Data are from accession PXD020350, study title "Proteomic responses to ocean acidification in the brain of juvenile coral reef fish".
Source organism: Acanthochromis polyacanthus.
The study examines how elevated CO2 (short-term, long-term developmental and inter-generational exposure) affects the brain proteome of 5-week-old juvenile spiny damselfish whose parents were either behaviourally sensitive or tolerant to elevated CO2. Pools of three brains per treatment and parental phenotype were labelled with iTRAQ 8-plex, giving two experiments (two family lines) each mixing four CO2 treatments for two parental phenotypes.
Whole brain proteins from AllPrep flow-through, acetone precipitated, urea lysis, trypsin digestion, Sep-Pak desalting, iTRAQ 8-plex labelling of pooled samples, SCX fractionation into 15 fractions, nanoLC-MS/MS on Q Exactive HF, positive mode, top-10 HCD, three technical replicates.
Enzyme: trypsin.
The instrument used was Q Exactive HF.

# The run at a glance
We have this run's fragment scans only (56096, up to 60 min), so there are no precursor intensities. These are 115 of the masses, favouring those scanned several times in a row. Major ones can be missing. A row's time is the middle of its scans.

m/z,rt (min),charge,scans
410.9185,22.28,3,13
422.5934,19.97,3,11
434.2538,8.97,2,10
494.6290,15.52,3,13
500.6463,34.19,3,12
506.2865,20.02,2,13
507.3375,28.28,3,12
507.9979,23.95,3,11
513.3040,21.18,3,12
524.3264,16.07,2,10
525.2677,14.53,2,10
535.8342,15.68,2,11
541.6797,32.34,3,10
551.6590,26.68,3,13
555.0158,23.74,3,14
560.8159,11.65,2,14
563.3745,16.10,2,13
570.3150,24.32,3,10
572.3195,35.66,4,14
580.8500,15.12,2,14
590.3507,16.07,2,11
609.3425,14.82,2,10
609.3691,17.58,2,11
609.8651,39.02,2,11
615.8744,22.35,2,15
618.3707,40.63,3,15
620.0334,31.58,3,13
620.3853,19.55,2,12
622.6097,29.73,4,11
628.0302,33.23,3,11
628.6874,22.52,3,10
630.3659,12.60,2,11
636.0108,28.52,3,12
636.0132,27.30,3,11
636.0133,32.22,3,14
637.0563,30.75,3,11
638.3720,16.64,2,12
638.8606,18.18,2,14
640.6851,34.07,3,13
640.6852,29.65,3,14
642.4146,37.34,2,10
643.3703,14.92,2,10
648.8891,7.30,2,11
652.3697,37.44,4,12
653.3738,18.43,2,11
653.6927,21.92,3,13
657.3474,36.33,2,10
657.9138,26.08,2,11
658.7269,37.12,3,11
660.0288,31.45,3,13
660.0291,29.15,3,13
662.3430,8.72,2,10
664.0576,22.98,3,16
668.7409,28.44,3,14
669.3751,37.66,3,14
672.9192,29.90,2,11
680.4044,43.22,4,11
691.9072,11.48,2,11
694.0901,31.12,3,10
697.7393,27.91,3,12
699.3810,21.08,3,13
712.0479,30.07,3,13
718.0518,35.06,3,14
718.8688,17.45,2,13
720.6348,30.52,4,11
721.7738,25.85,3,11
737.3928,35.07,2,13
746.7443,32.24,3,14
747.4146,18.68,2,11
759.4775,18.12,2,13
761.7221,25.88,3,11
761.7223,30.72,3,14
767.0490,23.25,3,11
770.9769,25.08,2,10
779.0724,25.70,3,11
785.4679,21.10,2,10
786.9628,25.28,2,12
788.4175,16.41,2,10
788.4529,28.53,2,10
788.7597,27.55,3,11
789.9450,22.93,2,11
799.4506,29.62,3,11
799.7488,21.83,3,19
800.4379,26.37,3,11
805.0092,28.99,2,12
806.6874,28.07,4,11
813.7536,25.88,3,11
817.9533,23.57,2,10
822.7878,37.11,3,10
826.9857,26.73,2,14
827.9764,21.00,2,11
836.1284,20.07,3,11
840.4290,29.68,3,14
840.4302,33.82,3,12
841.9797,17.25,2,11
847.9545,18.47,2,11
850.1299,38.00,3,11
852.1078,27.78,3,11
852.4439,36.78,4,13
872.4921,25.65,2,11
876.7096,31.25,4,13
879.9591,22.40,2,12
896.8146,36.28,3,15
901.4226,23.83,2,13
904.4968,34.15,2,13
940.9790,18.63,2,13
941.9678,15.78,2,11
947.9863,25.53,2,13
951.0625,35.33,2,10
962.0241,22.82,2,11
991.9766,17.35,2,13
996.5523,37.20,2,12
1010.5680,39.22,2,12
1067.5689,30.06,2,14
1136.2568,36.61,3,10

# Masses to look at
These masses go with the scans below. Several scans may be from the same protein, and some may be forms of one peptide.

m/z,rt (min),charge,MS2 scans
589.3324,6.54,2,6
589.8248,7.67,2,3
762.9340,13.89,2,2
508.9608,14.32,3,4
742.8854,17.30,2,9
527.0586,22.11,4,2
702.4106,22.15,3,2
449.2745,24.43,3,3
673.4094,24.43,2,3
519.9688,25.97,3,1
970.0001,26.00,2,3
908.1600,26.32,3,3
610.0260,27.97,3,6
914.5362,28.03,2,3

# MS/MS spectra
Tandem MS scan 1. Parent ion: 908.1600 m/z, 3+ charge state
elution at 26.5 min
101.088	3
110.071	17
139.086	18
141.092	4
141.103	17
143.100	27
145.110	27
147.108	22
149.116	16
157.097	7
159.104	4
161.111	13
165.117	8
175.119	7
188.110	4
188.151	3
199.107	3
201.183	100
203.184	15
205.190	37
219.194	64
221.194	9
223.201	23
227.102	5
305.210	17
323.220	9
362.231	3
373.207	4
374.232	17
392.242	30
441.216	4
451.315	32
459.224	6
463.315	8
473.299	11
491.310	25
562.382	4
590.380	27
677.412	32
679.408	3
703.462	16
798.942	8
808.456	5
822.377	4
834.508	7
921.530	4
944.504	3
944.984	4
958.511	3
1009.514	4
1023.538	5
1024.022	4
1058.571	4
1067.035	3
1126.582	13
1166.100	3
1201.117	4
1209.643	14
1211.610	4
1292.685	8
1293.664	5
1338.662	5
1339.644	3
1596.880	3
First choice: (itraq8)-SVVLMSHLGRPDGNFMPEK(itraq8)
Certainty: high, 99%
Protein: Phosphoglycerate kinase (A0A3Q1EC87)
Fragment ions:
101.088	3 ?
110.071	17 H immonium
139.086	18 ?
141.092	4 ?
141.103	17 ?
143.100	27 ?
145.110	27 ?
147.108	22 ?
149.116	16 ?
157.097	7 ?
159.104	4 ?
161.111	13 ?
165.117	8 ?
175.119	7 ?
188.110	4 ?
188.151	3 ?
199.107	3 ?
201.183	100 ?
203.184	15 ?
205.190	37 ?
219.194	64 ?
221.194	9 ?
223.201	23 ?
227.102	5 ?
305.210	17 intact tag
323.220	9 ?
362.231	3 ?
373.207	4 ?
374.232	17 ?
392.242	30 b1
441.216	4 ?
451.315	32 y1
459.224	6 ?
463.315	8 a2
473.299	11 b2-H2O
491.310	25 b2
562.382	4 a3
590.380	27 b3
677.412	32 y3
679.408	3 ?
703.462	16 b4
798.942	8 b12^2
808.456	5 y4
822.377	4 ?
834.508	7 b5
921.530	4 b6
944.504	3 ?
944.984	4 y14^2
958.511	3 ?
1009.514	4 ?
1023.538	5 b16^2
1024.022	4 ?
1058.571	4 ?
1067.035	3 y16^2
1126.582	13 y7
1166.100	3 y18^2
1201.117	4 ?
1209.643	14 ?
1211.610	4 ?
1292.685	8 ?
1293.664	5 ?
1338.662	5 y9
1339.644	3 ?
1596.880	3 b12

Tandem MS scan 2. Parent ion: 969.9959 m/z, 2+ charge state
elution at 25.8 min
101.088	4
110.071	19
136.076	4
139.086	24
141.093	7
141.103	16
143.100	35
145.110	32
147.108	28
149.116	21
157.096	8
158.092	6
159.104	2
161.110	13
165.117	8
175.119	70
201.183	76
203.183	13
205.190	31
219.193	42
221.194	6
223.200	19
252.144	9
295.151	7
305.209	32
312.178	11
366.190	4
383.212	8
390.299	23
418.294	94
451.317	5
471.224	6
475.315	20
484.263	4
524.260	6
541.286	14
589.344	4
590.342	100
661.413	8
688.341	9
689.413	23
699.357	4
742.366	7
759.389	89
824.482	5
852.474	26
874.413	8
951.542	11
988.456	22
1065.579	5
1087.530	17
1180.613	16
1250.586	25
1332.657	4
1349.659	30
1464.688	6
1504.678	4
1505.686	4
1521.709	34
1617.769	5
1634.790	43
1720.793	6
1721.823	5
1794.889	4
First choice: (itraq8)-LGDVYVNDAFGTAHR
Certainty: fairly high, 90%
Protein: Phosphoglycerate kinase (A0A3Q1EC87)
Fragment ions:
101.088	4 ?
110.071	19 H immonium
136.076	4 Y immonium
139.086	24 ?
141.093	7 ?
141.103	16 ?
143.100	35 ?
145.110	32 ?
147.108	28 ?
149.116	21 ?
157.096	8 ?
158.092	6 y1-NH3
159.104	2 ?
161.110	13 ?
165.117	8 ?
175.119	70 y1
201.183	76 ?
203.183	13 ?
205.190	31 ?
219.193	42 ?
221.194	6 ?
223.200	19 ?
252.144	9 ?
295.151	7 y2-NH3
305.209	32 ?
312.178	11 y2
366.190	4 y3-NH3
383.212	8 y3
390.299	23 a1
418.294	94 b1
451.317	5 ?
471.224	6 ?
475.315	20 b2
484.263	4 y4
524.260	6 y5-NH3
541.286	14 y5
589.344	4 ?
590.342	100 b3
661.413	8 a4
688.341	9 y6
689.413	23 b4
699.357	4 ?
742.366	7 y7-NH3
759.389	89 y7
824.482	5 a5
852.474	26 b5
874.413	8 y8
951.542	11 b6
988.456	22 y9
1065.579	5 b7
1087.530	17 y10
1180.613	16 b8
1250.586	25 y11
1332.657	4 ?
1349.659	30 y12
1464.688	6 y13
1504.678	4 y14-NH3
1505.686	4 y14-NH3 iso1
1521.709	34 y14
1617.769	5 ?
1634.790	43 ?
1720.793	6 ?
1721.823	5 ?
1794.889	4 ?

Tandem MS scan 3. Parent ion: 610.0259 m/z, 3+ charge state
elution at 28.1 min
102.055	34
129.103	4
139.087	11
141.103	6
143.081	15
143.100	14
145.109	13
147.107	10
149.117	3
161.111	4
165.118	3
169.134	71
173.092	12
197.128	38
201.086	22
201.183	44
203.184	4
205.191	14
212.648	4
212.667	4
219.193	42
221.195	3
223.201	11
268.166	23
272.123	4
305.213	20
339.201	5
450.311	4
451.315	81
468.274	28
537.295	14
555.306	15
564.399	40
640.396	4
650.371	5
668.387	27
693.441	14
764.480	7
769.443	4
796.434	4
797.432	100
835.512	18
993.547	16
First choice: (itraq8)-YSLEPVAAELK(itraq8)
Certainty: high, 99%
Protein: Phosphoglycerate kinase (A0A3Q1EC87)
Fragment ions:
102.055	34 E immonium
129.103	4 ?
139.087	11 ?
141.103	6 ?
143.081	15 int. AA
143.100	14 ?
145.109	13 ?
147.107	10 ?
149.117	3 ?
161.111	4 ?
165.118	3 ?
169.134	71 int. PV-CO
173.092	12 int. AE-CO
197.128	38 int. PV
201.086	22 int. AE
201.183	44 ?
203.184	4 ?
205.191	14 ?
212.648	4 ?
212.667	4 ?
219.193	42 ?
221.195	3 ?
223.201	11 ?
268.166	23 int. PVA
272.123	4 int. AAE
305.213	20 intact tag
339.201	5 int. PVAA
450.311	4 ?
451.315	81 y1
468.274	28 b1
537.295	14 b2-H2O
555.306	15 b2
564.399	40 y2
640.396	4 a3
650.371	5 b3-H2O
668.387	27 b3
693.441	14 y3
764.480	7 y4
769.443	4 ?
796.434	4 ?
797.432	100 b4
835.512	18 y5
993.547	16 b6

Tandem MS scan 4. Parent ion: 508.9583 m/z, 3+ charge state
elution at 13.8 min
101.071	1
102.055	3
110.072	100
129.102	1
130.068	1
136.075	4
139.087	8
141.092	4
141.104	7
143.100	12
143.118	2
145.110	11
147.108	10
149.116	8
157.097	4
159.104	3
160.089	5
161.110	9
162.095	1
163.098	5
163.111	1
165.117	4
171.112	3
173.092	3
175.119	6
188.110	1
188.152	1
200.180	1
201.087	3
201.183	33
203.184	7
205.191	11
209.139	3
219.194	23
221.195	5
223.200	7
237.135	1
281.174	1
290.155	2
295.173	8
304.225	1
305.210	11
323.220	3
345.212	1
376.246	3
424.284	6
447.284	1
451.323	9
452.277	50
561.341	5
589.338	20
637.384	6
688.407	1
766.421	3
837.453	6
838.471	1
First choice: (itraq8)-FHVAEEGK(itraq8)
Certainty: high, 99%
Protein: Phosphoglycerate kinase (A0A3Q1EC87)
Fragment ions:
101.071	1 ?
102.055	3 E immonium
110.072	100 H immonium
129.102	1 ?
130.068	1 ?
136.075	4 ?
139.087	8 ?
141.092	4 ?
141.104	7 ?
143.100	12 ?
143.118	2 int. VA-CO
145.110	11 ?
147.108	10 ?
149.116	8 ?
157.097	4 ?
159.104	3 ?
160.089	5 ?
161.110	9 ?
162.095	1 ?
163.098	5 ?
163.111	1 ?
165.117	4 ?
171.112	3 int. VA
173.092	3 int. AE-CO
175.119	6 ?
188.110	1 ?
188.152	1 ?
200.180	1 ?
201.087	3 int. AE
201.183	33 ?
203.184	7 ?
205.191	11 ?
209.139	3 int. HV-CO
219.194	23 ?
221.195	5 ?
223.200	7 ?
237.135	1 int. HV
281.174	1 ?
290.155	2 ?
295.173	8 b2^2
304.225	1 ?
305.210	11 intact tag
323.220	3 ?
345.212	1 ?
376.246	3 ?
424.284	6 a1
447.284	1 ?
451.323	9 y1
452.277	50 b1
561.341	5 a2
589.338	20 b2
637.384	6 y3
688.407	1 b3
766.421	3 y4
837.453	6 y5
838.471	1 ?

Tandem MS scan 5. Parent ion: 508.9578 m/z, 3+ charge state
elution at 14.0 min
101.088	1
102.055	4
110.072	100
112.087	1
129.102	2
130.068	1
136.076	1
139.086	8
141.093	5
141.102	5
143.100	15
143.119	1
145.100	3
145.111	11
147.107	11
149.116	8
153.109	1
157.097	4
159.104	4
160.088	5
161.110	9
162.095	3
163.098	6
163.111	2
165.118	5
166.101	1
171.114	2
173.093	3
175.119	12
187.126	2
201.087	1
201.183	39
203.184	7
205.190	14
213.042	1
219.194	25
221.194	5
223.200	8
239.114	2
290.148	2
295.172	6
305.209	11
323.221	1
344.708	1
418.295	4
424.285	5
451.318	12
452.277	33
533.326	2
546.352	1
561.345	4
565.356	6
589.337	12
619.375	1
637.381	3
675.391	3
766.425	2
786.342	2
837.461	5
The same precursor as scan 4 and at about the same time. The peaks in common include scan 4's b1, b2, b2^2, y1, y3, y4 and y5.
First choice: (itraq8)-FHVAEEGK(itraq8)
Certainty: high, 99%
Protein: Phosphoglycerate kinase (A0A3Q1EC87)
Fragment ions:
101.088	1 ?
102.055	4 E immonium
110.072	100 H immonium
112.087	1 ?
129.102	2 ?
130.068	1 ?
136.076	1 ?
139.086	8 ?
141.093	5 ?
141.102	5 ?
143.100	15 ?
143.119	1 int. VA-CO
145.100	3 ?
145.111	11 ?
147.107	11 ?
149.116	8 ?
153.109	1 ?
157.097	4 ?
159.104	4 ?
160.088	5 ?
161.110	9 ?
162.095	3 ?
163.098	6 ?
163.111	2 ?
165.118	5 ?
166.101	1 ?
171.114	2 int. VA
173.093	3 int. AE-CO
175.119	12 ?
187.126	2 ?
201.087	1 int. AE
201.183	39 ?
203.184	7 ?
205.190	14 ?
213.042	1 ?
219.194	25 ?
221.194	5 ?
223.200	8 ?
239.114	2 ?
290.148	2 ?
295.172	6 b2^2
305.209	11 ?
323.221	1 ?
344.708	1 b3^2
418.295	4 ?
424.285	5 a1
451.318	12 y1
452.277	33 b1
533.326	2 ?
546.352	1 ?
561.345	4 a2
565.356	6 ?
589.337	12 b2
619.375	1 y3-H2O
637.381	3 y3
675.391	3 ?
766.425	2 y4
786.342	2 ?
837.461	5 y5

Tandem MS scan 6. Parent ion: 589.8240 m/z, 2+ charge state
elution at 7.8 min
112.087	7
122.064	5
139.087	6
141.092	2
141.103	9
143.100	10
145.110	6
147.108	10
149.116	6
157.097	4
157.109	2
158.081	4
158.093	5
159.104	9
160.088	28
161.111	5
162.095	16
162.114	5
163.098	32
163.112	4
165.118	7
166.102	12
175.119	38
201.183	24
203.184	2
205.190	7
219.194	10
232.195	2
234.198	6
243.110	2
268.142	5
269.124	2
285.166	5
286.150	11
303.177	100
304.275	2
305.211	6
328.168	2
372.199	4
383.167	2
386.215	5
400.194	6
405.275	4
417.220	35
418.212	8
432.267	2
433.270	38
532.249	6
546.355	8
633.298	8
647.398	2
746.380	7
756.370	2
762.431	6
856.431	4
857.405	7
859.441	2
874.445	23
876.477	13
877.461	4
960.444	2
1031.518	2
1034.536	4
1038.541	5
First choice: (itraq8)-QITN(deam)NQR
Certainty: fairly high, 95%
Protein: Phosphoglycerate kinase (A0A3Q1EC87)
Fragment ions:
112.087	7 R-NH3 immonium
122.064	5 ?
139.087	6 ?
141.092	2 ?
141.103	9 ?
143.100	10 ?
145.110	6 ?
147.108	10 ?
149.116	6 ?
157.097	4 ?
157.109	2 y1-H2O
158.081	4 ?
158.093	5 y1-NH3
159.104	9 ?
160.088	28 ?
161.111	5 ?
162.095	16 ?
162.114	5 ?
163.098	32 ?
163.112	4 ?
165.118	7 ?
166.102	12 ?
175.119	38 y1
201.183	24 ?
203.184	2 ?
205.190	7 ?
219.194	10 ?
232.195	2 ?
234.198	6 ?
243.110	2 int. NQ
268.142	5 ?
269.124	2 ?
285.166	5 y2-H2O
286.150	11 y2-NH3
303.177	100 y2
304.275	2 ?
305.211	6 intact tag
328.168	2 ?
372.199	4 ?
383.167	2 ?
386.215	5 ?
400.194	6 y3-NH3
405.275	4 a1
417.220	35 y3
418.212	8 ?
432.267	2 ?
433.270	38 b1
532.249	6 y4
546.355	8 b2
633.298	8 y5
647.398	2 b3
746.380	7 y6
756.370	2 ?
762.431	6 b4
856.431	4 ?
857.405	7 ?
859.441	2 b5-NH3
874.445	23 ?
876.477	13 b5
877.461	4 ?
960.444	2 ?
1031.518	2 ?
1034.536	4 ?
1038.541	5 ?

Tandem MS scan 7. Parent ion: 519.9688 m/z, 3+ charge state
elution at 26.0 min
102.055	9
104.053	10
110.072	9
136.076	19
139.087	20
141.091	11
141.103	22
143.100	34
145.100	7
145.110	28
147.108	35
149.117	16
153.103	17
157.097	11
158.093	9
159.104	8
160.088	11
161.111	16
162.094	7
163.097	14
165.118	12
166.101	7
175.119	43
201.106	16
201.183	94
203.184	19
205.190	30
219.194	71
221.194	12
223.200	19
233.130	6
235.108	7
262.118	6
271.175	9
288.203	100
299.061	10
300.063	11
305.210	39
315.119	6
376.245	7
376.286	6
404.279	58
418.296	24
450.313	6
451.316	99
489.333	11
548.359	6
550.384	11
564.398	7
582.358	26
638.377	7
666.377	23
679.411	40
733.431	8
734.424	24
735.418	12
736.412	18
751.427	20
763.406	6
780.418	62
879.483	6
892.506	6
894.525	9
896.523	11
First choice: (itraq8)-VDFNVPMK(itraq8)
Certainty: high, 99%
Protein: Phosphoglycerate kinase (A0A3Q1EC87)
Fragment ions:
102.055	9 ?
104.053	10 M immonium
110.072	9 ?
136.076	19 ?
139.087	20 ?
141.091	11 ?
141.103	22 ?
143.100	34 ?
145.100	7 ?
145.110	28 ?
147.108	35 ?
149.117	16 ?
153.103	17 ?
157.097	11 ?
158.093	9 ?
159.104	8 ?
160.088	11 ?
161.111	16 ?
162.094	7 ?
163.097	14 ?
165.118	12 ?
166.101	7 ?
175.119	43 ?
201.106	16 ?
201.183	94 ?
203.184	19 ?
205.190	30 ?
219.194	71 ?
221.194	12 ?
223.200	19 ?
233.130	6 ?
235.108	7 ?
262.118	6 ?
271.175	9 ?
288.203	100 ?
299.061	10 ?
300.063	11 ?
305.210	39 intact tag
315.119	6 ?
376.245	7 ?
376.286	6 a1
404.279	58 b1
418.296	24 ?
450.313	6 ?
451.316	99 y1
489.333	11 ?
548.359	6 ?
550.384	11 ?
564.398	7 ?
582.358	26 y2
638.377	7 a3
666.377	23 b3
679.411	40 y3
733.431	8 ?
734.424	24 ?
735.418	12 ?
736.412	18 ?
751.427	20 ?
763.406	6 ?
780.418	62 b4
879.483	6 b5
892.506	6 ?
894.525	9 ?
896.523	11 ?

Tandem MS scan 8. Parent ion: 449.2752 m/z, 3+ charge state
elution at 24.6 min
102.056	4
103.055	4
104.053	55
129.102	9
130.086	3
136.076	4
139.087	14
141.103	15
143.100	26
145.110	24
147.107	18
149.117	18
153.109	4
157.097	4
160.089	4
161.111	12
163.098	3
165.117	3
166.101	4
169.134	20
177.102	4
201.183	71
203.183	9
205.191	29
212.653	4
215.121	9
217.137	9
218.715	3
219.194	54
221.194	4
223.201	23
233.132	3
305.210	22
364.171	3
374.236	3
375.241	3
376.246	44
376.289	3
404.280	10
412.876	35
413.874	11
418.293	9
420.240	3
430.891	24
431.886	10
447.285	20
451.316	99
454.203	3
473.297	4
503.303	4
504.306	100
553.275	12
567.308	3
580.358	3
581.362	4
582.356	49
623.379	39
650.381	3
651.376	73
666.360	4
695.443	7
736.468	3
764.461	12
First choice: (itraq8)-AAGFLMK(itraq8)
Certainty: high, 99%
Protein: Phosphoglycerate kinase (A0A3Q1EC87)
Fragment ions:
102.056	4 ?
103.055	4 ?
104.053	55 M immonium
129.102	9 ?
130.086	3 ?
136.076	4 ?
139.087	14 ?
141.103	15 ?
143.100	26 ?
145.110	24 ?
147.107	18 ?
149.117	18 ?
153.109	4 ?
157.097	4 ?
160.089	4 ?
161.111	12 ?
163.098	3 ?
165.117	3 ?
166.101	4 ?
169.134	20 ?
177.102	4 ?
201.183	71 ?
203.183	9 ?
205.191	29 ?
212.653	4 ?
215.121	9 ?
217.137	9 ?
218.715	3 ?
219.194	54 ?
221.194	4 ?
223.201	23 ?
233.132	3 ?
305.210	22 intact tag
364.171	3 ?
374.236	3 ?
375.241	3 ?
376.246	44 b1
376.289	3 ?
404.280	10 ?
412.876	35 ?
413.874	11 ?
418.293	9 ?
420.240	3 ?
430.891	24 ?
431.886	10 ?
447.285	20 b2
451.316	99 y1
454.203	3 ?
473.297	4 ?
503.303	4 ?
504.306	100 b3
553.275	12 ?
567.308	3 ?
580.358	3 ?
581.362	4 ?
582.356	49 y2
623.379	39 a4
650.381	3 ?
651.376	73 b4
666.360	4 ?
695.443	7 y3
736.468	3 a5
764.461	12 b5

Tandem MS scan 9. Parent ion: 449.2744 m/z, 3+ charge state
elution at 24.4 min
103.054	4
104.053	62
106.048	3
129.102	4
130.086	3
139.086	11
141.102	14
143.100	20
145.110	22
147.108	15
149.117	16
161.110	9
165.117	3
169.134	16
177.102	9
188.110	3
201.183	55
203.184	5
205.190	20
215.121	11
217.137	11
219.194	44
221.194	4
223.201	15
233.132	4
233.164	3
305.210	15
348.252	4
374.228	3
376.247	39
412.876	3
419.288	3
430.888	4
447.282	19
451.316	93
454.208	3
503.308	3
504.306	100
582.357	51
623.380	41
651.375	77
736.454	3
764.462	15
The same precursor as scan 8 and at about the same time. Shared peaks include that scan's b1, b2, b3, b4, b5, y1 and y2.
First choice: (itraq8)-AAGFLMK(itraq8)
Certainty: high, 99%
Protein: Phosphoglycerate kinase (A0A3Q1EC87)
Fragment ions:
103.054	4 ?
104.053	62 M immonium
106.048	3 ?
129.102	4 ?
130.086	3 ?
139.086	11 ?
141.102	14 ?
143.100	20 ?
145.110	22 ?
147.108	15 ?
149.117	16 ?
161.110	9 ?
165.117	3 ?
169.134	16 ?
177.102	9 ?
188.110	3 ?
201.183	55 ?
203.184	5 ?
205.190	20 ?
215.121	11 ?
217.137	11 ?
219.194	44 ?
221.194	4 ?
223.201	15 ?
233.132	4 ?
233.164	3 ?
305.210	15 intact tag
348.252	4 a1
374.228	3 ?
376.247	39 b1
412.876	3 ?
419.288	3 a2
430.888	4 ?
447.282	19 b2
451.316	93 y1
454.208	3 ?
503.308	3 ?
504.306	100 b3
582.357	51 y2
623.380	41 a4
651.375	77 b4
736.454	3 ?
764.462	15 b5

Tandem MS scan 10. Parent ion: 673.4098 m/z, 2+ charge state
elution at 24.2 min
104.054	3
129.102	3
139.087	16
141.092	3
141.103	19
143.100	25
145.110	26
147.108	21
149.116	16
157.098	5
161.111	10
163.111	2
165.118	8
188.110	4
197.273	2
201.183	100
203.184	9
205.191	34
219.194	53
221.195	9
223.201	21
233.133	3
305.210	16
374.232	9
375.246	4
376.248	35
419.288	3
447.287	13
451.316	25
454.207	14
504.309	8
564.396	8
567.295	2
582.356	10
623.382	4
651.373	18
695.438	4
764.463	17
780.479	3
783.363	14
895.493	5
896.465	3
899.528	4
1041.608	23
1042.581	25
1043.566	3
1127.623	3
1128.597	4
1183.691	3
Same neutral mass as scan 8, at another charge and at about the same time. The peaks in common include scan 8's b1, b2, b3, b4, b5, y1, y2 and y3.
First choice: (itraq8)-AAGFLMK(itraq8)
Certainty: high, 99%
Protein: Phosphoglycerate kinase (A0A3Q1EC87)
Fragment ions:
104.054	3 M immonium
129.102	3 ?
139.087	16 ?
141.092	3 ?
141.103	19 ?
143.100	25 ?
145.110	26 ?
147.108	21 ?
149.116	16 ?
157.098	5 ?
161.111	10 ?
163.111	2 ?
165.118	8 ?
188.110	4 ?
197.273	2 ?
201.183	100 ?
203.184	9 ?
205.191	34 ?
219.194	53 ?
221.195	9 ?
223.201	21 ?
233.133	3 ?
305.210	16 intact tag
374.232	9 ?
375.246	4 ?
376.248	35 b1
419.288	3 a2
447.287	13 b2
451.316	25 y1
454.207	14 ?
504.309	8 b3
564.396	8 ?
567.295	2 ?
582.356	10 y2
623.382	4 a4
651.373	18 b4
695.438	4 y3
764.463	17 b5
780.479	3 ?
783.363	14 ?
895.493	5 b6
896.465	3 ?
899.528	4 y5
1041.608	23 ?
1042.581	25 ?
1043.566	3 ?
1127.623	3 ?
1128.597	4 ?
1183.691	3 ?

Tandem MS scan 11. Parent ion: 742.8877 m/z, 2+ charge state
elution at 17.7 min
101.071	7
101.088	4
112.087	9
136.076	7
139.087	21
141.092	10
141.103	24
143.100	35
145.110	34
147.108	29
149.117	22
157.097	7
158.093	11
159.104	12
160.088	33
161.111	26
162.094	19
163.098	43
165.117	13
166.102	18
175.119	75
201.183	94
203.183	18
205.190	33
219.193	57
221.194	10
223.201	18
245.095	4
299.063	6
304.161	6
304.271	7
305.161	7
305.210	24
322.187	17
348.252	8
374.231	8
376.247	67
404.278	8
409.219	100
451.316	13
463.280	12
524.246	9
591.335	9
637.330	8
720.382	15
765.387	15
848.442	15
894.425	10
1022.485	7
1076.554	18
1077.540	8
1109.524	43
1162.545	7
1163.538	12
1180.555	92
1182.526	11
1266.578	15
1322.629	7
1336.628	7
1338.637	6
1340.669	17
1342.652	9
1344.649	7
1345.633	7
First choice: (itraq8)-ASQEQIDSFR
Certainty: high, 99%
Protein: Phosphoglycerate kinase (A0A3Q1EC87)
Fragment ions:
101.071	7 Q immonium
101.088	4 ?
112.087	9 R-NH3 immonium
136.076	7 ?
139.087	21 ?
141.092	10 ?
141.103	24 ?
143.100	35 ?
145.110	34 ?
147.108	29 ?
149.117	22 ?
157.097	7 ?
158.093	11 y1-NH3
159.104	12 ?
160.088	33 ?
161.111	26 ?
162.094	19 ?
163.098	43 ?
165.117	13 ?
166.102	18 ?
175.119	75 y1
201.183	94 ?
203.183	18 ?
205.190	33 ?
219.193	57 ?
221.194	10 ?
223.201	18 ?
245.095	4 ?
299.063	6 ?
304.161	6 ?
304.271	7 ?
305.161	7 y2-NH3
305.210	24 intact tag
322.187	17 y2
348.252	8 a1
374.231	8 ?
376.247	67 b1
404.278	8 ?
409.219	100 y3
451.316	13 ?
463.280	12 b2
524.246	9 y4
591.335	9 b3
637.330	8 y5
720.382	15 b4
765.387	15 y6
848.442	15 b5
894.425	10 y7
1022.485	7 y8
1076.554	18 b7
1077.540	8 ?
1109.524	43 y9
1162.545	7 ?
1163.538	12 ?
1180.555	92 ?
1182.526	11 ?
1266.578	15 ?
1322.629	7 ?
1336.628	7 ?
1338.637	6 ?
1340.669	17 ?
1342.652	9 ?
1344.649	7 ?
1345.633	7 ?

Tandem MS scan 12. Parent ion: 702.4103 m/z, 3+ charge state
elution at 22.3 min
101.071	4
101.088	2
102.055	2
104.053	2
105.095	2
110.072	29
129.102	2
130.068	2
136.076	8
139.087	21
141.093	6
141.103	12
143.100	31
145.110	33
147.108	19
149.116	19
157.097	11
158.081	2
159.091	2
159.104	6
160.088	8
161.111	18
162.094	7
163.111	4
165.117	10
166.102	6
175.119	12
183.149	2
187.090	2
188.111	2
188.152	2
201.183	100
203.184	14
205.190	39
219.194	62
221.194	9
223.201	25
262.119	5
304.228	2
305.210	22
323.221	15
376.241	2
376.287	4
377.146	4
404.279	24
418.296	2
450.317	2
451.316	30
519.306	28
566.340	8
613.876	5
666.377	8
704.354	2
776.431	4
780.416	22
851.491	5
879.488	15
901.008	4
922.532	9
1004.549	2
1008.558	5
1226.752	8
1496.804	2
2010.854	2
Compared with scan 7, the neutral mass is about 547.32 Da heavier. Shared peaks include scan 7's b1, b3, b4, b5 and y1. Moved by the same mass: scan 7's y3 to 1226.752 (y5 here).
First choice: (itraq8)-VDFNVPMK(itraq8)DK(itraq8)
Certainty: high, 99%
Protein: Phosphoglycerate kinase (A0A3Q1EC87)
Fragment ions:
101.071	4 ?
101.088	2 ?
102.055	2 ?
104.053	2 M immonium
105.095	2 ?
110.072	29 ?
129.102	2 ?
130.068	2 ?
136.076	8 ?
139.087	21 ?
141.093	6 ?
141.103	12 ?
143.100	31 ?
145.110	33 ?
147.108	19 ?
149.116	19 ?
157.097	11 ?
158.081	2 ?
159.091	2 ?
159.104	6 ?
160.088	8 ?
161.111	18 ?
162.094	7 ?
163.111	4 ?
165.117	10 ?
166.102	6 ?
175.119	12 ?
183.149	2 ?
187.090	2 ?
188.111	2 ?
188.152	2 ?
201.183	100 ?
203.184	14 ?
205.190	39 ?
219.194	62 ?
221.194	9 ?
223.201	25 ?
262.119	5 ?
304.228	2 ?
305.210	22 intact tag
323.221	15 ?
376.241	2 ?
376.287	4 a1
377.146	4 int. DFN
404.279	24 b1
418.296	2 ?
450.317	2 ?
451.316	30 y1
519.306	28 b2
566.340	8 y2
613.876	5 y5^2
666.377	8 b3
704.354	2 ?
776.431	4 int. PMK(itraq8)D
780.416	22 b4
851.491	5 y9^2
879.488	15 b5
901.008	4 ?
922.532	9 ?
1004.549	2 ?
1008.558	5 ?
1226.752	8 y5
1496.804	2 ?
2010.854	2 ?

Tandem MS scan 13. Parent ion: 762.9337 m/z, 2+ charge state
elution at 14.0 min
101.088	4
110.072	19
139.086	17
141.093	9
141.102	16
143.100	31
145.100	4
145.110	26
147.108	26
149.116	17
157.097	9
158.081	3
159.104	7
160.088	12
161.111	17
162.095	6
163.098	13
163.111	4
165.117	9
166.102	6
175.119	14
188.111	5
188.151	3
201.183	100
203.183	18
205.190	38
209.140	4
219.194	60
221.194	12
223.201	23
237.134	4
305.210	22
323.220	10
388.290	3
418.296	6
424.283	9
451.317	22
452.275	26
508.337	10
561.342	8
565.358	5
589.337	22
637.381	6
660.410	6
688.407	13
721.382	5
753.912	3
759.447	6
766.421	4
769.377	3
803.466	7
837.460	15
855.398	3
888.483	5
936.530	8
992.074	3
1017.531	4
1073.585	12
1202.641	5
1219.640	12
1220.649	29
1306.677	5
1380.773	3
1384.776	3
Same neutral mass as scan 4, at another charge and at about the same time. The peaks in common include scan 4's b1, b2, b3, y1, y3, y4 and y5.
First choice: (itraq8)-FHVAEEGK(itraq8)
Certainty: high, 99%
Protein: Phosphoglycerate kinase (A0A3Q1EC87)
Fragment ions:
101.088	4 ?
110.072	19 H immonium
139.086	17 ?
141.093	9 ?
141.102	16 ?
143.100	31 ?
145.100	4 ?
145.110	26 ?
147.108	26 ?
149.116	17 ?
157.097	9 ?
158.081	3 ?
159.104	7 ?
160.088	12 ?
161.111	17 ?
162.095	6 ?
163.098	13 ?
163.111	4 ?
165.117	9 ?
166.102	6 ?
175.119	14 ?
188.111	5 ?
188.151	3 ?
201.183	100 ?
203.183	18 ?
205.190	38 ?
209.140	4 ?
219.194	60 ?
221.194	12 ?
223.201	23 ?
237.134	4 ?
305.210	22 intact tag
323.220	10 ?
388.290	3 ?
418.296	6 ?
424.283	9 a1
451.317	22 y1
452.275	26 b1
508.337	10 y2
561.342	8 a2
565.358	5 ?
589.337	22 b2
637.381	6 y3
660.410	6 a3
688.407	13 b3
721.382	5 ?
753.912	3 ?
759.447	6 b4
766.421	4 y4
769.377	3 ?
803.466	7 ?
837.460	15 y5
855.398	3 ?
888.483	5 b5
936.530	8 y6
992.074	3 ?
1017.531	4 b6
1073.585	12 y7
1202.641	5 ?
1219.640	12 ?
1220.649	29 ?
1306.677	5 ?
1380.773	3 ?
1384.776	3 ?

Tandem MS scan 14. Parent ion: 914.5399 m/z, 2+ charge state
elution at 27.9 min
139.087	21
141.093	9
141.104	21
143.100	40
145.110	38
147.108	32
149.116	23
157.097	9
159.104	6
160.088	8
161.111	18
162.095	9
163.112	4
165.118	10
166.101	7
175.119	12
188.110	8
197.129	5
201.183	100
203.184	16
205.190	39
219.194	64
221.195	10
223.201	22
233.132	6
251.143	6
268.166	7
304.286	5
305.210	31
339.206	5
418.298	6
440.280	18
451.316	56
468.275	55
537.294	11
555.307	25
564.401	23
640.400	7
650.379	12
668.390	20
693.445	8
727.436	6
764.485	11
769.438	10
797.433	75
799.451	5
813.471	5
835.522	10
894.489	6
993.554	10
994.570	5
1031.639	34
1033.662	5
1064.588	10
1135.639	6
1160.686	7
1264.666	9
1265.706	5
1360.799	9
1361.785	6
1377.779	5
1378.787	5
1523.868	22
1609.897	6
The same neutral mass as scan 3, in a different charge state and at about the same time. The peaks in common include that scan's b3, b4, b6, y1, y2, y3, y4 and y5.
First choice: (itraq8)-YSLEPVAAELK(itraq8)
Certainty: high, 99%
Protein: Phosphoglycerate kinase (A0A3Q1EC87)
Fragment ions:
139.087	21 ?
141.093	9 ?
141.104	21 ?
143.100	40 ?
145.110	38 ?
147.108	32 ?
149.116	23 ?
157.097	9 ?
159.104	6 ?
160.088	8 ?
161.111	18 ?
162.095	9 ?
163.112	4 ?
165.118	10 ?
166.101	7 ?
175.119	12 ?
188.110	8 ?
197.129	5 ?
201.183	100 ?
203.184	16 ?
205.190	39 ?
219.194	64 ?
221.195	10 ?
223.201	22 ?
233.132	6 ?
251.143	6 ?
268.166	7 int. PVA
304.286	5 ?
305.210	31 intact tag
339.206	5 ?
418.298	6 ?
440.280	18 a1
451.316	56 y1
468.275	55 b1
537.294	11 b2-H2O
555.307	25 b2
564.401	23 y2
640.400	7 a3
650.379	12 b3-H2O
668.390	20 b3
693.445	8 y3
727.436	6 ?
764.485	11 y4
769.438	10 a4
797.433	75 b4
799.451	5 ?
813.471	5 ?
835.522	10 y5
894.489	6 b5
993.554	10 b6
994.570	5 ?
1031.639	34 y7
1033.662	5 ?
1064.588	10 b7
1135.639	6 b8
1160.686	7 y8
1264.666	9 b9
1265.706	5 ?
1360.799	9 y10
1361.785	6 ?
1377.779	5 ?
1378.787	5 ?
1523.868	22 ?
1609.897	6 ?

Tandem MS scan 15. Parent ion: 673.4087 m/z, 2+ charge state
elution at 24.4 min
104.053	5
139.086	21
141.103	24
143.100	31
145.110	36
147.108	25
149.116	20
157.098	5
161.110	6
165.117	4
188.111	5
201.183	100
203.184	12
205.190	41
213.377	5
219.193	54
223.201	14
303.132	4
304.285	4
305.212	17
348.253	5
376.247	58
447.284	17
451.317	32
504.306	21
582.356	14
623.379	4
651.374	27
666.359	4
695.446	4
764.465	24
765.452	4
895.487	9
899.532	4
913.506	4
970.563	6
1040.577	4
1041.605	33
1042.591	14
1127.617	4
The same neutral mass as scan 8, at another charge and at about the same time. The peaks in common include scan 8's b1, b2, b3, b4, b5, y1, y2 and y3.
First choice: (itraq8)-AAGFLMK(itraq8)
Certainty: high, 99%
Protein: Phosphoglycerate kinase (A0A3Q1EC87)
Fragment ions:
104.053	5 M immonium
139.086	21 ?
141.103	24 ?
143.100	31 ?
145.110	36 ?
147.108	25 ?
149.116	20 ?
157.098	5 ?
161.110	6 ?
165.117	4 ?
188.111	5 ?
201.183	100 ?
203.184	12 ?
205.190	41 ?
213.377	5 ?
219.193	54 ?
223.201	14 ?
303.132	4 ?
304.285	4 ?
305.212	17 intact tag
348.253	5 a1
376.247	58 b1
447.284	17 b2
451.317	32 y1
504.306	21 b3
582.356	14 y2
623.379	4 a4
651.374	27 b4
666.359	4 ?
695.446	4 y3
764.465	24 b5
765.452	4 ?
895.487	9 b6
899.532	4 y5
913.506	4 ?
970.563	6 y6
1040.577	4 ?
1041.605	33 ?
1042.591	14 ?
1127.617	4 ?

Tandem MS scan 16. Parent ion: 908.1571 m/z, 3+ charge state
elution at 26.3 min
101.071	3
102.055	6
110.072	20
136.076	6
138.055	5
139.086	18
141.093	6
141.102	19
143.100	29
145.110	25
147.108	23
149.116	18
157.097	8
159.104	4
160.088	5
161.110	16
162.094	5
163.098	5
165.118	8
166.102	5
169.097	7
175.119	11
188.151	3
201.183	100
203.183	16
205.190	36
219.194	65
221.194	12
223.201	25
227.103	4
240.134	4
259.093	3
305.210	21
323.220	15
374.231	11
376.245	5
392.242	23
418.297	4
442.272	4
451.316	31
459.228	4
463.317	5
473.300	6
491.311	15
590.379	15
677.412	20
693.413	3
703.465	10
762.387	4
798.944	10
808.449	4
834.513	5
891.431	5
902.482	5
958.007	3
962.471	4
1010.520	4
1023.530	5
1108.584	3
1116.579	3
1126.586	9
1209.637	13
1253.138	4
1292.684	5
Same precursor as scan 1 and at about the same time. The peaks in common include scan 1's b4, b5, b12^2, b16^2, y1, y3, y4 and y7.
First choice: (itraq8)-SVVLMSHLGRPDGNFMPEK(itraq8)
Certainty: high, 99%
Protein: Phosphoglycerate kinase (A0A3Q1EC87)
Fragment ions:
101.071	3 ?
102.055	6 E immonium
110.072	20 H immonium
136.076	6 ?
138.055	5 ?
139.086	18 ?
141.093	6 ?
141.102	19 ?
143.100	29 ?
145.110	25 ?
147.108	23 ?
149.116	18 ?
157.097	8 ?
159.104	4 ?
160.088	5 ?
161.110	16 ?
162.094	5 ?
163.098	5 ?
165.118	8 ?
166.102	5 ?
169.097	7 ?
175.119	11 ?
188.151	3 ?
201.183	100 ?
203.183	16 ?
205.190	36 ?
219.194	65 ?
221.194	12 ?
223.201	25 ?
227.103	4 ?
240.134	4 ?
259.093	3 ?
305.210	21 intact tag
323.220	15 ?
374.231	11 ?
376.245	5 ?
392.242	23 b1
418.297	4 ?
442.272	4 ?
451.316	31 y1
459.228	4 ?
463.317	5 a2
473.300	6 b2-H2O
491.311	15 b2
590.379	15 b3
677.412	20 y3
693.413	3 ?
703.465	10 b4
762.387	4 ?
798.944	10 b12^2
808.449	4 y4
834.513	5 b5
891.431	5 ?
902.482	5 p-NH3^3
958.007	3 b15^2
962.471	4 ?
1010.520	4 ?
1023.530	5 b16^2
1108.584	3 y7-H2O
1116.579	3 y17^2
1126.586	9 y7
1209.637	13 ?
1253.138	4 ?
1292.684	5 ?

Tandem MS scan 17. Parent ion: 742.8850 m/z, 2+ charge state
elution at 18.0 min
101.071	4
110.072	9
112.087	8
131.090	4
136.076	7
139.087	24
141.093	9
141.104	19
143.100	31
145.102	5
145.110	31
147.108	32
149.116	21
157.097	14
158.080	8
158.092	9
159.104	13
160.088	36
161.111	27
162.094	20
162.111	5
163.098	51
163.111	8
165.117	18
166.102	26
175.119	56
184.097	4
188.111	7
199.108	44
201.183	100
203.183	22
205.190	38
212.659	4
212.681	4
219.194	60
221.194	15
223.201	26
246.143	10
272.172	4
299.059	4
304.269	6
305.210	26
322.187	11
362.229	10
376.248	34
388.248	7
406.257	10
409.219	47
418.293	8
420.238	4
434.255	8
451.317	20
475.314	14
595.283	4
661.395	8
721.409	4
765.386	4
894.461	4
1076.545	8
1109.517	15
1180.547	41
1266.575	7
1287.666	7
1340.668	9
Same precursor as scan 11 and at about the same time. Shared peaks include that scan's b1, b7, y1, y2, y3, y6 and y9.
First choice: (itraq8)-ASQEQIDSFR
Certainty: high, 99%
Protein: Phosphoglycerate kinase (A0A3Q1EC87)
Fragment ions:
101.071	4 Q immonium
110.072	9 ?
112.087	8 R-NH3 immonium
131.090	4 ?
136.076	7 ?
139.087	24 ?
141.093	9 ?
141.104	19 ?
143.100	31 ?
145.102	5 ?
145.110	31 ?
147.108	32 ?
149.116	21 ?
157.097	14 ?
158.080	8 ?
158.092	9 y1-NH3
159.104	13 ?
160.088	36 ?
161.111	27 ?
162.094	20 ?
162.111	5 ?
163.098	51 ?
163.111	8 ?
165.117	18 ?
166.102	26 ?
175.119	56 y1
184.097	4 ?
188.111	7 ?
199.108	44 ?
201.183	100 ?
203.183	22 ?
205.190	38 ?
212.659	4 ?
212.681	4 ?
219.194	60 ?
221.194	15 ?
223.201	26 ?
246.143	10 ?
272.172	4 ?
299.059	4 ?
304.269	6 ?
305.210	26 intact tag
322.187	11 y2
362.229	10 ?
376.248	34 b1
388.248	7 ?
406.257	10 ?
409.219	47 y3
418.293	8 ?
420.238	4 ?
434.255	8 ?
451.317	20 ?
475.314	14 ?
595.283	4 ?
661.395	8 ?
721.409	4 ?
765.386	4 y6
894.461	4 ?
1076.545	8 b7
1109.517	15 y9
1180.547	41 ?
1266.575	7 ?
1287.666	7 ?
1340.668	9 ?

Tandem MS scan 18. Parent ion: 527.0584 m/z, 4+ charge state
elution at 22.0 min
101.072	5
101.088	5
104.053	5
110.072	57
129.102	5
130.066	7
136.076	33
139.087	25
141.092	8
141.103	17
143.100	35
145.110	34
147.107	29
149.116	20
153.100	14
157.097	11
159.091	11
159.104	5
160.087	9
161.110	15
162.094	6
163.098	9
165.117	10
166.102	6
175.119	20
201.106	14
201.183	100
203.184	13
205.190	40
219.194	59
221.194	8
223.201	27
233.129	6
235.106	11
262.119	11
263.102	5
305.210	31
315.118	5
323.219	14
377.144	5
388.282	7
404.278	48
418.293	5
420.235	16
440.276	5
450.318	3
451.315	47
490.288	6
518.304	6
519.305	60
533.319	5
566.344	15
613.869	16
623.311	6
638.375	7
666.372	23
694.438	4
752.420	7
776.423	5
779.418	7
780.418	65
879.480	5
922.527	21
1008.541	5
The same neutral mass as scan 12, at another charge and at about the same time. Recurring here: that scan's b1, b2, b3, b4, b5, y1, y2 and y5^2.
First choice: (itraq8)-VDFNVPMK(itraq8)DK(itraq8)
Certainty: high, 99%
Protein: Phosphoglycerate kinase (A0A3Q1EC87)
Fragment ions:
101.072	5 ?
101.088	5 ?
104.053	5 M immonium
110.072	57 ?
129.102	5 ?
130.066	7 ?
136.076	33 ?
139.087	25 ?
141.092	8 ?
141.103	17 ?
143.100	35 ?
145.110	34 ?
147.107	29 ?
149.116	20 ?
153.100	14 ?
157.097	11 ?
159.091	11 ?
159.104	5 ?
160.087	9 ?
161.110	15 ?
162.094	6 ?
163.098	9 ?
165.117	10 ?
166.102	6 ?
175.119	20 ?
201.106	14 ?
201.183	100 ?
203.184	13 ?
205.190	40 ?
219.194	59 ?
221.194	8 ?
223.201	27 ?
233.129	6 ?
235.106	11 ?
262.119	11 ?
263.102	5 ?
305.210	31 intact tag
315.118	5 ?
323.219	14 ?
377.144	5 int. DFN
388.282	7 ?
404.278	48 b1
418.293	5 ?
420.235	16 ?
440.276	5 ?
450.318	3 ?
451.315	47 y1
490.288	6 ?
518.304	6 ?
519.305	60 b2
533.319	5 ?
566.344	15 y2
613.869	16 y5^2
623.311	6 ?
638.375	7 a3
666.372	23 b3
694.438	4 ?
752.420	7 a4
776.423	5 int. PMK(itraq8)D
779.418	7 ?
780.418	65 b4
879.480	5 b5
922.527	21 ?
1008.541	5 ?

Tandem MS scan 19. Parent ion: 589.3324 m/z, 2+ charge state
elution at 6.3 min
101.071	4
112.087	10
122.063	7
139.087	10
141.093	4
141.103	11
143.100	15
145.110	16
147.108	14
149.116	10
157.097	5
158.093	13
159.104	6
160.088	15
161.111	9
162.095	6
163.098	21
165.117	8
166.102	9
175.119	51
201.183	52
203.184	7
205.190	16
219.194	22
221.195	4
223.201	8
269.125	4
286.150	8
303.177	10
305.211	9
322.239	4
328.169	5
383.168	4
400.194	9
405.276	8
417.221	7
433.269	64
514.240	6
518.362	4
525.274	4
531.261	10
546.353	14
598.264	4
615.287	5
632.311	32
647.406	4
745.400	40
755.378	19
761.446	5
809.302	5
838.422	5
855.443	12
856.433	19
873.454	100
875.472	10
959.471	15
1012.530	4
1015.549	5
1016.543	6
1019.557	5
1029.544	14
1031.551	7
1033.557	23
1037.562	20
Relative to scan 6, this peptide measures about 0.98 Da lighter. Recurring here: scan 6's b1, b2, b3, y1, y2 and y3. Moved by the same mass: that scan's b4 to 761.446, y4 to 531.261, y5 to 632.311, y6 to 745.400.
First choice: (itraq8)-QITNNQR
Certainty: high, 99%
Protein: Phosphoglycerate kinase (A0A3Q1EC87)
Fragment ions:
101.071	4 Q immonium
112.087	10 R-NH3 immonium
122.063	7 ?
139.087	10 ?
141.093	4 ?
141.103	11 ?
143.100	15 ?
145.110	16 ?
147.108	14 ?
149.116	10 ?
157.097	5 ?
158.093	13 y1-NH3
159.104	6 ?
160.088	15 ?
161.111	9 ?
162.095	6 ?
163.098	21 ?
165.117	8 ?
166.102	9 ?
175.119	51 y1
201.183	52 ?
203.184	7 ?
205.190	16 ?
219.194	22 ?
221.195	4 ?
223.201	8 ?
269.125	4 ?
286.150	8 y2-NH3
303.177	10 y2
305.211	9 intact tag
322.239	4 ?
328.169	5 ?
383.168	4 ?
400.194	9 y3-NH3
405.276	8 a1
417.221	7 y3
433.269	64 b1
514.240	6 y4-NH3
518.362	4 a2
525.274	4 ?
531.261	10 y4
546.353	14 b2
598.264	4 ?
615.287	5 y5-NH3
632.311	32 y5
647.406	4 b3
745.400	40 y6
755.378	19 ?
761.446	5 b4
809.302	5 ?
838.422	5 ?
855.443	12 ?
856.433	19 ?
873.454	100 ?
875.472	10 b5
959.471	15 ?
1012.530	4 ?
1015.549	5 ?
1016.543	6 ?
1019.557	5 ?
1029.544	14 ?
1031.551	7 ?
1033.557	23 ?
1037.562	20 ?

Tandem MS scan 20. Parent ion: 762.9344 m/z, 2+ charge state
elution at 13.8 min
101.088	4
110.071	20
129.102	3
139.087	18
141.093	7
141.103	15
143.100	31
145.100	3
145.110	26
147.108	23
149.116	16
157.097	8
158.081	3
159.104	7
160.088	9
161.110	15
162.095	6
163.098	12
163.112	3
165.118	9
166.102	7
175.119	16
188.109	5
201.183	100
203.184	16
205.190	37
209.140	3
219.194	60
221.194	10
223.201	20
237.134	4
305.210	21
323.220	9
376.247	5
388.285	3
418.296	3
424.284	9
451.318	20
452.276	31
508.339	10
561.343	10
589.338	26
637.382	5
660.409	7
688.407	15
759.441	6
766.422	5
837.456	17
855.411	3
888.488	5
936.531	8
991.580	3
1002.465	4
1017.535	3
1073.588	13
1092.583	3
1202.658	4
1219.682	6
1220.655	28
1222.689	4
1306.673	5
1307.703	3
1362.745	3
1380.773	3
Same neutral mass as scan 4, in a different charge state and at about the same time. Recurring here: scan 4's b1, b2, b3, y1, y3, y4 and y5.
First choice: (itraq8)-FHVAEEGK(itraq8)
Certainty: high, 99%
Protein: Phosphoglycerate kinase (A0A3Q1EC87)
Fragment ions:
101.088	4 ?
110.071	20 H immonium
129.102	3 ?
139.087	18 ?
141.093	7 ?
141.103	15 ?
143.100	31 ?
145.100	3 ?
145.110	26 ?
147.108	23 ?
149.116	16 ?
157.097	8 ?
158.081	3 ?
159.104	7 ?
160.088	9 ?
161.110	15 ?
162.095	6 ?
163.098	12 ?
163.112	3 ?
165.118	9 ?
166.102	7 ?
175.119	16 ?
188.109	5 ?
201.183	100 ?
203.184	16 ?
205.190	37 ?
209.140	3 ?
219.194	60 ?
221.194	10 ?
223.201	20 ?
237.134	4 ?
305.210	21 intact tag
323.220	9 ?
376.247	5 ?
388.285	3 ?
418.296	3 ?
424.284	9 a1
451.318	20 y1
452.276	31 b1
508.339	10 y2
561.343	10 a2
589.338	26 b2
637.382	5 y3
660.409	7 a3
688.407	15 b3
759.441	6 b4
766.422	5 y4
837.456	17 y5
855.411	3 ?
888.488	5 b5
936.531	8 y6
991.580	3 ?
1002.465	4 ?
1017.535	3 b6
1073.588	13 y7
1092.583	3 ?
1202.658	4 ?
1219.682	6 ?
1220.655	28 ?
1222.689	4 ?
1306.673	5 ?
1307.703	3 ?
1362.745	3 ?
1380.773	3 ?

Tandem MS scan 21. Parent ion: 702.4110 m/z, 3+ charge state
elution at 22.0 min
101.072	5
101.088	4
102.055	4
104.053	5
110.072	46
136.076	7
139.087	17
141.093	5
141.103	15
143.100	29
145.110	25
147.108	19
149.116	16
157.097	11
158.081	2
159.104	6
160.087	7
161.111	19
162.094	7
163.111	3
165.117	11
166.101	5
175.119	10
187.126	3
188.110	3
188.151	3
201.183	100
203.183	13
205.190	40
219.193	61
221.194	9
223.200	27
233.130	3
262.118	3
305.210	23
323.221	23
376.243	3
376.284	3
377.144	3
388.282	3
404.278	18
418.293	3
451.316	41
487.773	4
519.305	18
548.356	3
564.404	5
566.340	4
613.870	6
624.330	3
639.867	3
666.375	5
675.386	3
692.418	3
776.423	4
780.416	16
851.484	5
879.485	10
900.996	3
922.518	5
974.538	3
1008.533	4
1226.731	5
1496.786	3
Same precursor as scan 12 and at about the same time. Recurring here: scan 12's b2, b3, b4, b5, y1, y2, y5 and y5^2.
First choice: (itraq8)-VDFNVPMK(itraq8)DK(itraq8)
Certainty: high, 99%
Protein: Phosphoglycerate kinase (A0A3Q1EC87)
Fragment ions:
101.072	5 ?
101.088	4 ?
102.055	4 ?
104.053	5 M immonium
110.072	46 ?
136.076	7 ?
139.087	17 ?
141.093	5 ?
141.103	15 ?
143.100	29 ?
145.110	25 ?
147.108	19 ?
149.116	16 ?
157.097	11 ?
158.081	2 ?
159.104	6 ?
160.087	7 ?
161.111	19 ?
162.094	7 ?
163.111	3 ?
165.117	11 ?
166.101	5 ?
175.119	10 ?
187.126	3 ?
188.110	3 ?
188.151	3 ?
201.183	100 ?
203.183	13 ?
205.190	40 ?
219.193	61 ?
221.194	9 ?
223.200	27 ?
233.130	3 ?
262.118	3 ?
305.210	23 intact tag
323.221	23 ?
376.243	3 ?
376.284	3 a1
377.144	3 ?
388.282	3 ?
404.278	18 b1
418.293	3 ?
451.316	41 y1
487.773	4 ?
519.305	18 b2
548.356	3 ?
564.404	5 ?
566.340	4 y2
613.870	6 y5^2
624.330	3 ?
639.867	3 ?
666.375	5 b3
675.386	3 ?
692.418	3 ?
776.423	4 ?
780.416	16 b4
851.484	5 a5
879.485	10 b5
900.996	3 ?
922.518	5 ?
974.538	3 ?
1008.533	4 ?
1226.731	5 y5
1496.786	3 ?

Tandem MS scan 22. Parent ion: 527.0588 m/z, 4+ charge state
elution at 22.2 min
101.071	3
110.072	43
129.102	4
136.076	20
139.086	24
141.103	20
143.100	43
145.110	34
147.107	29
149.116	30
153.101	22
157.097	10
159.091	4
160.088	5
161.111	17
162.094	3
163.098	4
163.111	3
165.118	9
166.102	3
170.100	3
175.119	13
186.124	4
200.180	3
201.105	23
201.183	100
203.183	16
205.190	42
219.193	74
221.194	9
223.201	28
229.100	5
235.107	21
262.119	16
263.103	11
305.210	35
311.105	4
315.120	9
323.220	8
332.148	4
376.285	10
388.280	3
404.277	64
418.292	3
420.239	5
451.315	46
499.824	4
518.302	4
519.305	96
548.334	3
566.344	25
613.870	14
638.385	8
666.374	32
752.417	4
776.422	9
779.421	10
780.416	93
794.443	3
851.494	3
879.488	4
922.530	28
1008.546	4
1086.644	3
Same precursor as scan 18 and at about the same time. Shared peaks include that scan's b1, b2, b3, b4, b5, y1, y2 and y5^2.
First choice: (itraq8)-VDFNVPMK(itraq8)DK(itraq8)
Certainty: high, 99%
Protein: Phosphoglycerate kinase (A0A3Q1EC87)
Fragment ions:
101.071	3 ?
110.072	43 ?
129.102	4 ?
136.076	20 ?
139.086	24 ?
141.103	20 ?
143.100	43 ?
145.110	34 ?
147.107	29 ?
149.116	30 ?
153.101	22 ?
157.097	10 ?
159.091	4 ?
160.088	5 ?
161.111	17 ?
162.094	3 ?
163.098	4 ?
163.111	3 ?
165.118	9 ?
166.102	3 ?
170.100	3 ?
175.119	13 ?
186.124	4 ?
200.180	3 ?
201.105	23 ?
201.183	100 ?
203.183	16 ?
205.190	42 ?
219.193	74 ?
221.194	9 ?
223.201	28 ?
229.100	5 ?
235.107	21 ?
262.119	16 ?
263.103	11 ?
305.210	35 intact tag
311.105	4 ?
315.120	9 ?
323.220	8 ?
332.148	4 ?
376.285	10 a1
388.280	3 ?
404.277	64 b1
418.292	3 ?
420.239	5 ?
451.315	46 y1
499.824	4 y3^2
518.302	4 ?
519.305	96 b2
548.334	3 y2-H2O
566.344	25 y2
613.870	14 y5^2
638.385	8 a3
666.374	32 b3
752.417	4 a4
776.422	9 int. PMK(itraq8)D
779.421	10 ?
780.416	93 b4
794.443	3 ?
851.494	3 a5
879.488	4 b5
922.530	28 ?
1008.546	4 ?
1086.644	3 ?

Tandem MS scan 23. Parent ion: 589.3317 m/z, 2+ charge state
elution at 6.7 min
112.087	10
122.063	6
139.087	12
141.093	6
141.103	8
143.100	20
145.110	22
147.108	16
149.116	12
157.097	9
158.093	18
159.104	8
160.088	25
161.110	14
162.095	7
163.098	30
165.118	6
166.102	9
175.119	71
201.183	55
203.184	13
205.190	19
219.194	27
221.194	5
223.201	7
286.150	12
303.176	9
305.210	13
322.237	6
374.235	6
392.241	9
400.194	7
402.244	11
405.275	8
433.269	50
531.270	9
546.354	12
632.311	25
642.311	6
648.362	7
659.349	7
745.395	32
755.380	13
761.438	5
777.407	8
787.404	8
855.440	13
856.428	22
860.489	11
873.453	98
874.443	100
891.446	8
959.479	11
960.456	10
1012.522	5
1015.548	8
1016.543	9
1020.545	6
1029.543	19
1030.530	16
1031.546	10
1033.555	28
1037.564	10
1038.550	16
Same precursor as scan 19 and at about the same time. Recurring here: scan 19's b1, b2, b4, y1, y2, y4, y5 and y6.
First choice: (itraq8)-QITNNQR
Certainty: high, 99%
Protein: Phosphoglycerate kinase (A0A3Q1EC87)
Fragment ions:
112.087	10 R-NH3 immonium
122.063	6 ?
139.087	12 ?
141.093	6 ?
141.103	8 ?
143.100	20 ?
145.110	22 ?
147.108	16 ?
149.116	12 ?
157.097	9 ?
158.093	18 y1-NH3
159.104	8 ?
160.088	25 ?
161.110	14 ?
162.095	7 ?
163.098	30 ?
165.118	6 ?
166.102	9 ?
175.119	71 y1
201.183	55 ?
203.184	13 ?
205.190	19 ?
219.194	27 ?
221.194	5 ?
223.201	7 ?
286.150	12 y2-NH3
303.176	9 y2
305.210	13 intact tag
322.237	6 ?
374.235	6 ?
392.241	9 ?
400.194	7 y3-NH3
402.244	11 ?
405.275	8 a1
433.269	50 b1
531.270	9 y4
546.354	12 b2
632.311	25 y5
642.311	6 ?
648.362	7 ?
659.349	7 ?
745.395	32 y6
755.380	13 ?
761.438	5 b4
777.407	8 ?
787.404	8 ?
855.440	13 ?
856.428	22 ?
860.489	11 ?
873.453	98 ?
874.443	100 ?
891.446	8 ?
959.479	11 ?
960.456	10 ?
1012.522	5 ?
1015.548	8 ?
1016.543	9 ?
1020.545	6 ?
1029.543	19 ?
1030.530	16 ?
1031.546	10 ?
1033.555	28 ?
1037.564	10 ?
1038.550	16 ?

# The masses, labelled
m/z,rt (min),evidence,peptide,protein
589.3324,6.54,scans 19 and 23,(itraq8)-QITNNQR,Phosphoglycerate kinase (A0A3Q1EC87)
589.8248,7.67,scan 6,(itraq8)-QITN(deam)NQR,Phosphoglycerate kinase (A0A3Q1EC87)
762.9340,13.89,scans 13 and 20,(itraq8)-FHVAEEGK(itraq8),Phosphoglycerate kinase (A0A3Q1EC87)
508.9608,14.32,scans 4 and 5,(itraq8)-FHVAEEGK(itraq8),Phosphoglycerate kinase (A0A3Q1EC87)
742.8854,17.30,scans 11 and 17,(itraq8)-ASQEQIDSFR,Phosphoglycerate kinase (A0A3Q1EC87)
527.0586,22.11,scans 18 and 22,(itraq8)-VDFNVPMK(itraq8)DK(itraq8),Phosphoglycerate kinase (A0A3Q1EC87)
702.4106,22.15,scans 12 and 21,(itraq8)-VDFNVPMK(itraq8)DK(itraq8),Phosphoglycerate kinase (A0A3Q1EC87)
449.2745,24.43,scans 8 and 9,(itraq8)-AAGFLMK(itraq8),Phosphoglycerate kinase (A0A3Q1EC87)
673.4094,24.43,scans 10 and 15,(itraq8)-AAGFLMK(itraq8),Phosphoglycerate kinase (A0A3Q1EC87)
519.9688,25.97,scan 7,(itraq8)-VDFNVPMK(itraq8),Phosphoglycerate kinase (A0A3Q1EC87)
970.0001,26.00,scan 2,(itraq8)-LGDVYVNDAFGTAHR,Phosphoglycerate kinase (A0A3Q1EC87)
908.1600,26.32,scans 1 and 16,(itraq8)-SVVLMSHLGRPDGNFMPEK(itraq8),Phosphoglycerate kinase (A0A3Q1EC87)
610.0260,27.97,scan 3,(itraq8)-YSLEPVAAELK(itraq8),Phosphoglycerate kinase (A0A3Q1EC87)
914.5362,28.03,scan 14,(itraq8)-YSLEPVAAELK(itraq8),Phosphoglycerate kinase (A0A3Q1EC87)

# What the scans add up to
- Scans 1, 2, 3, 4, 5, 6, 7, 8, 9, 10, 11, 12, 13, 14, 15, 16, 17, 18, 19, 20, 21, 22 and 23: 9 peptides of Phosphoglycerate kinase (A0A3Q1EC87). These scans cover residues 23-39, 57-86, 124-131, 142-151, 157-171 and 185-191 of its 417 residues.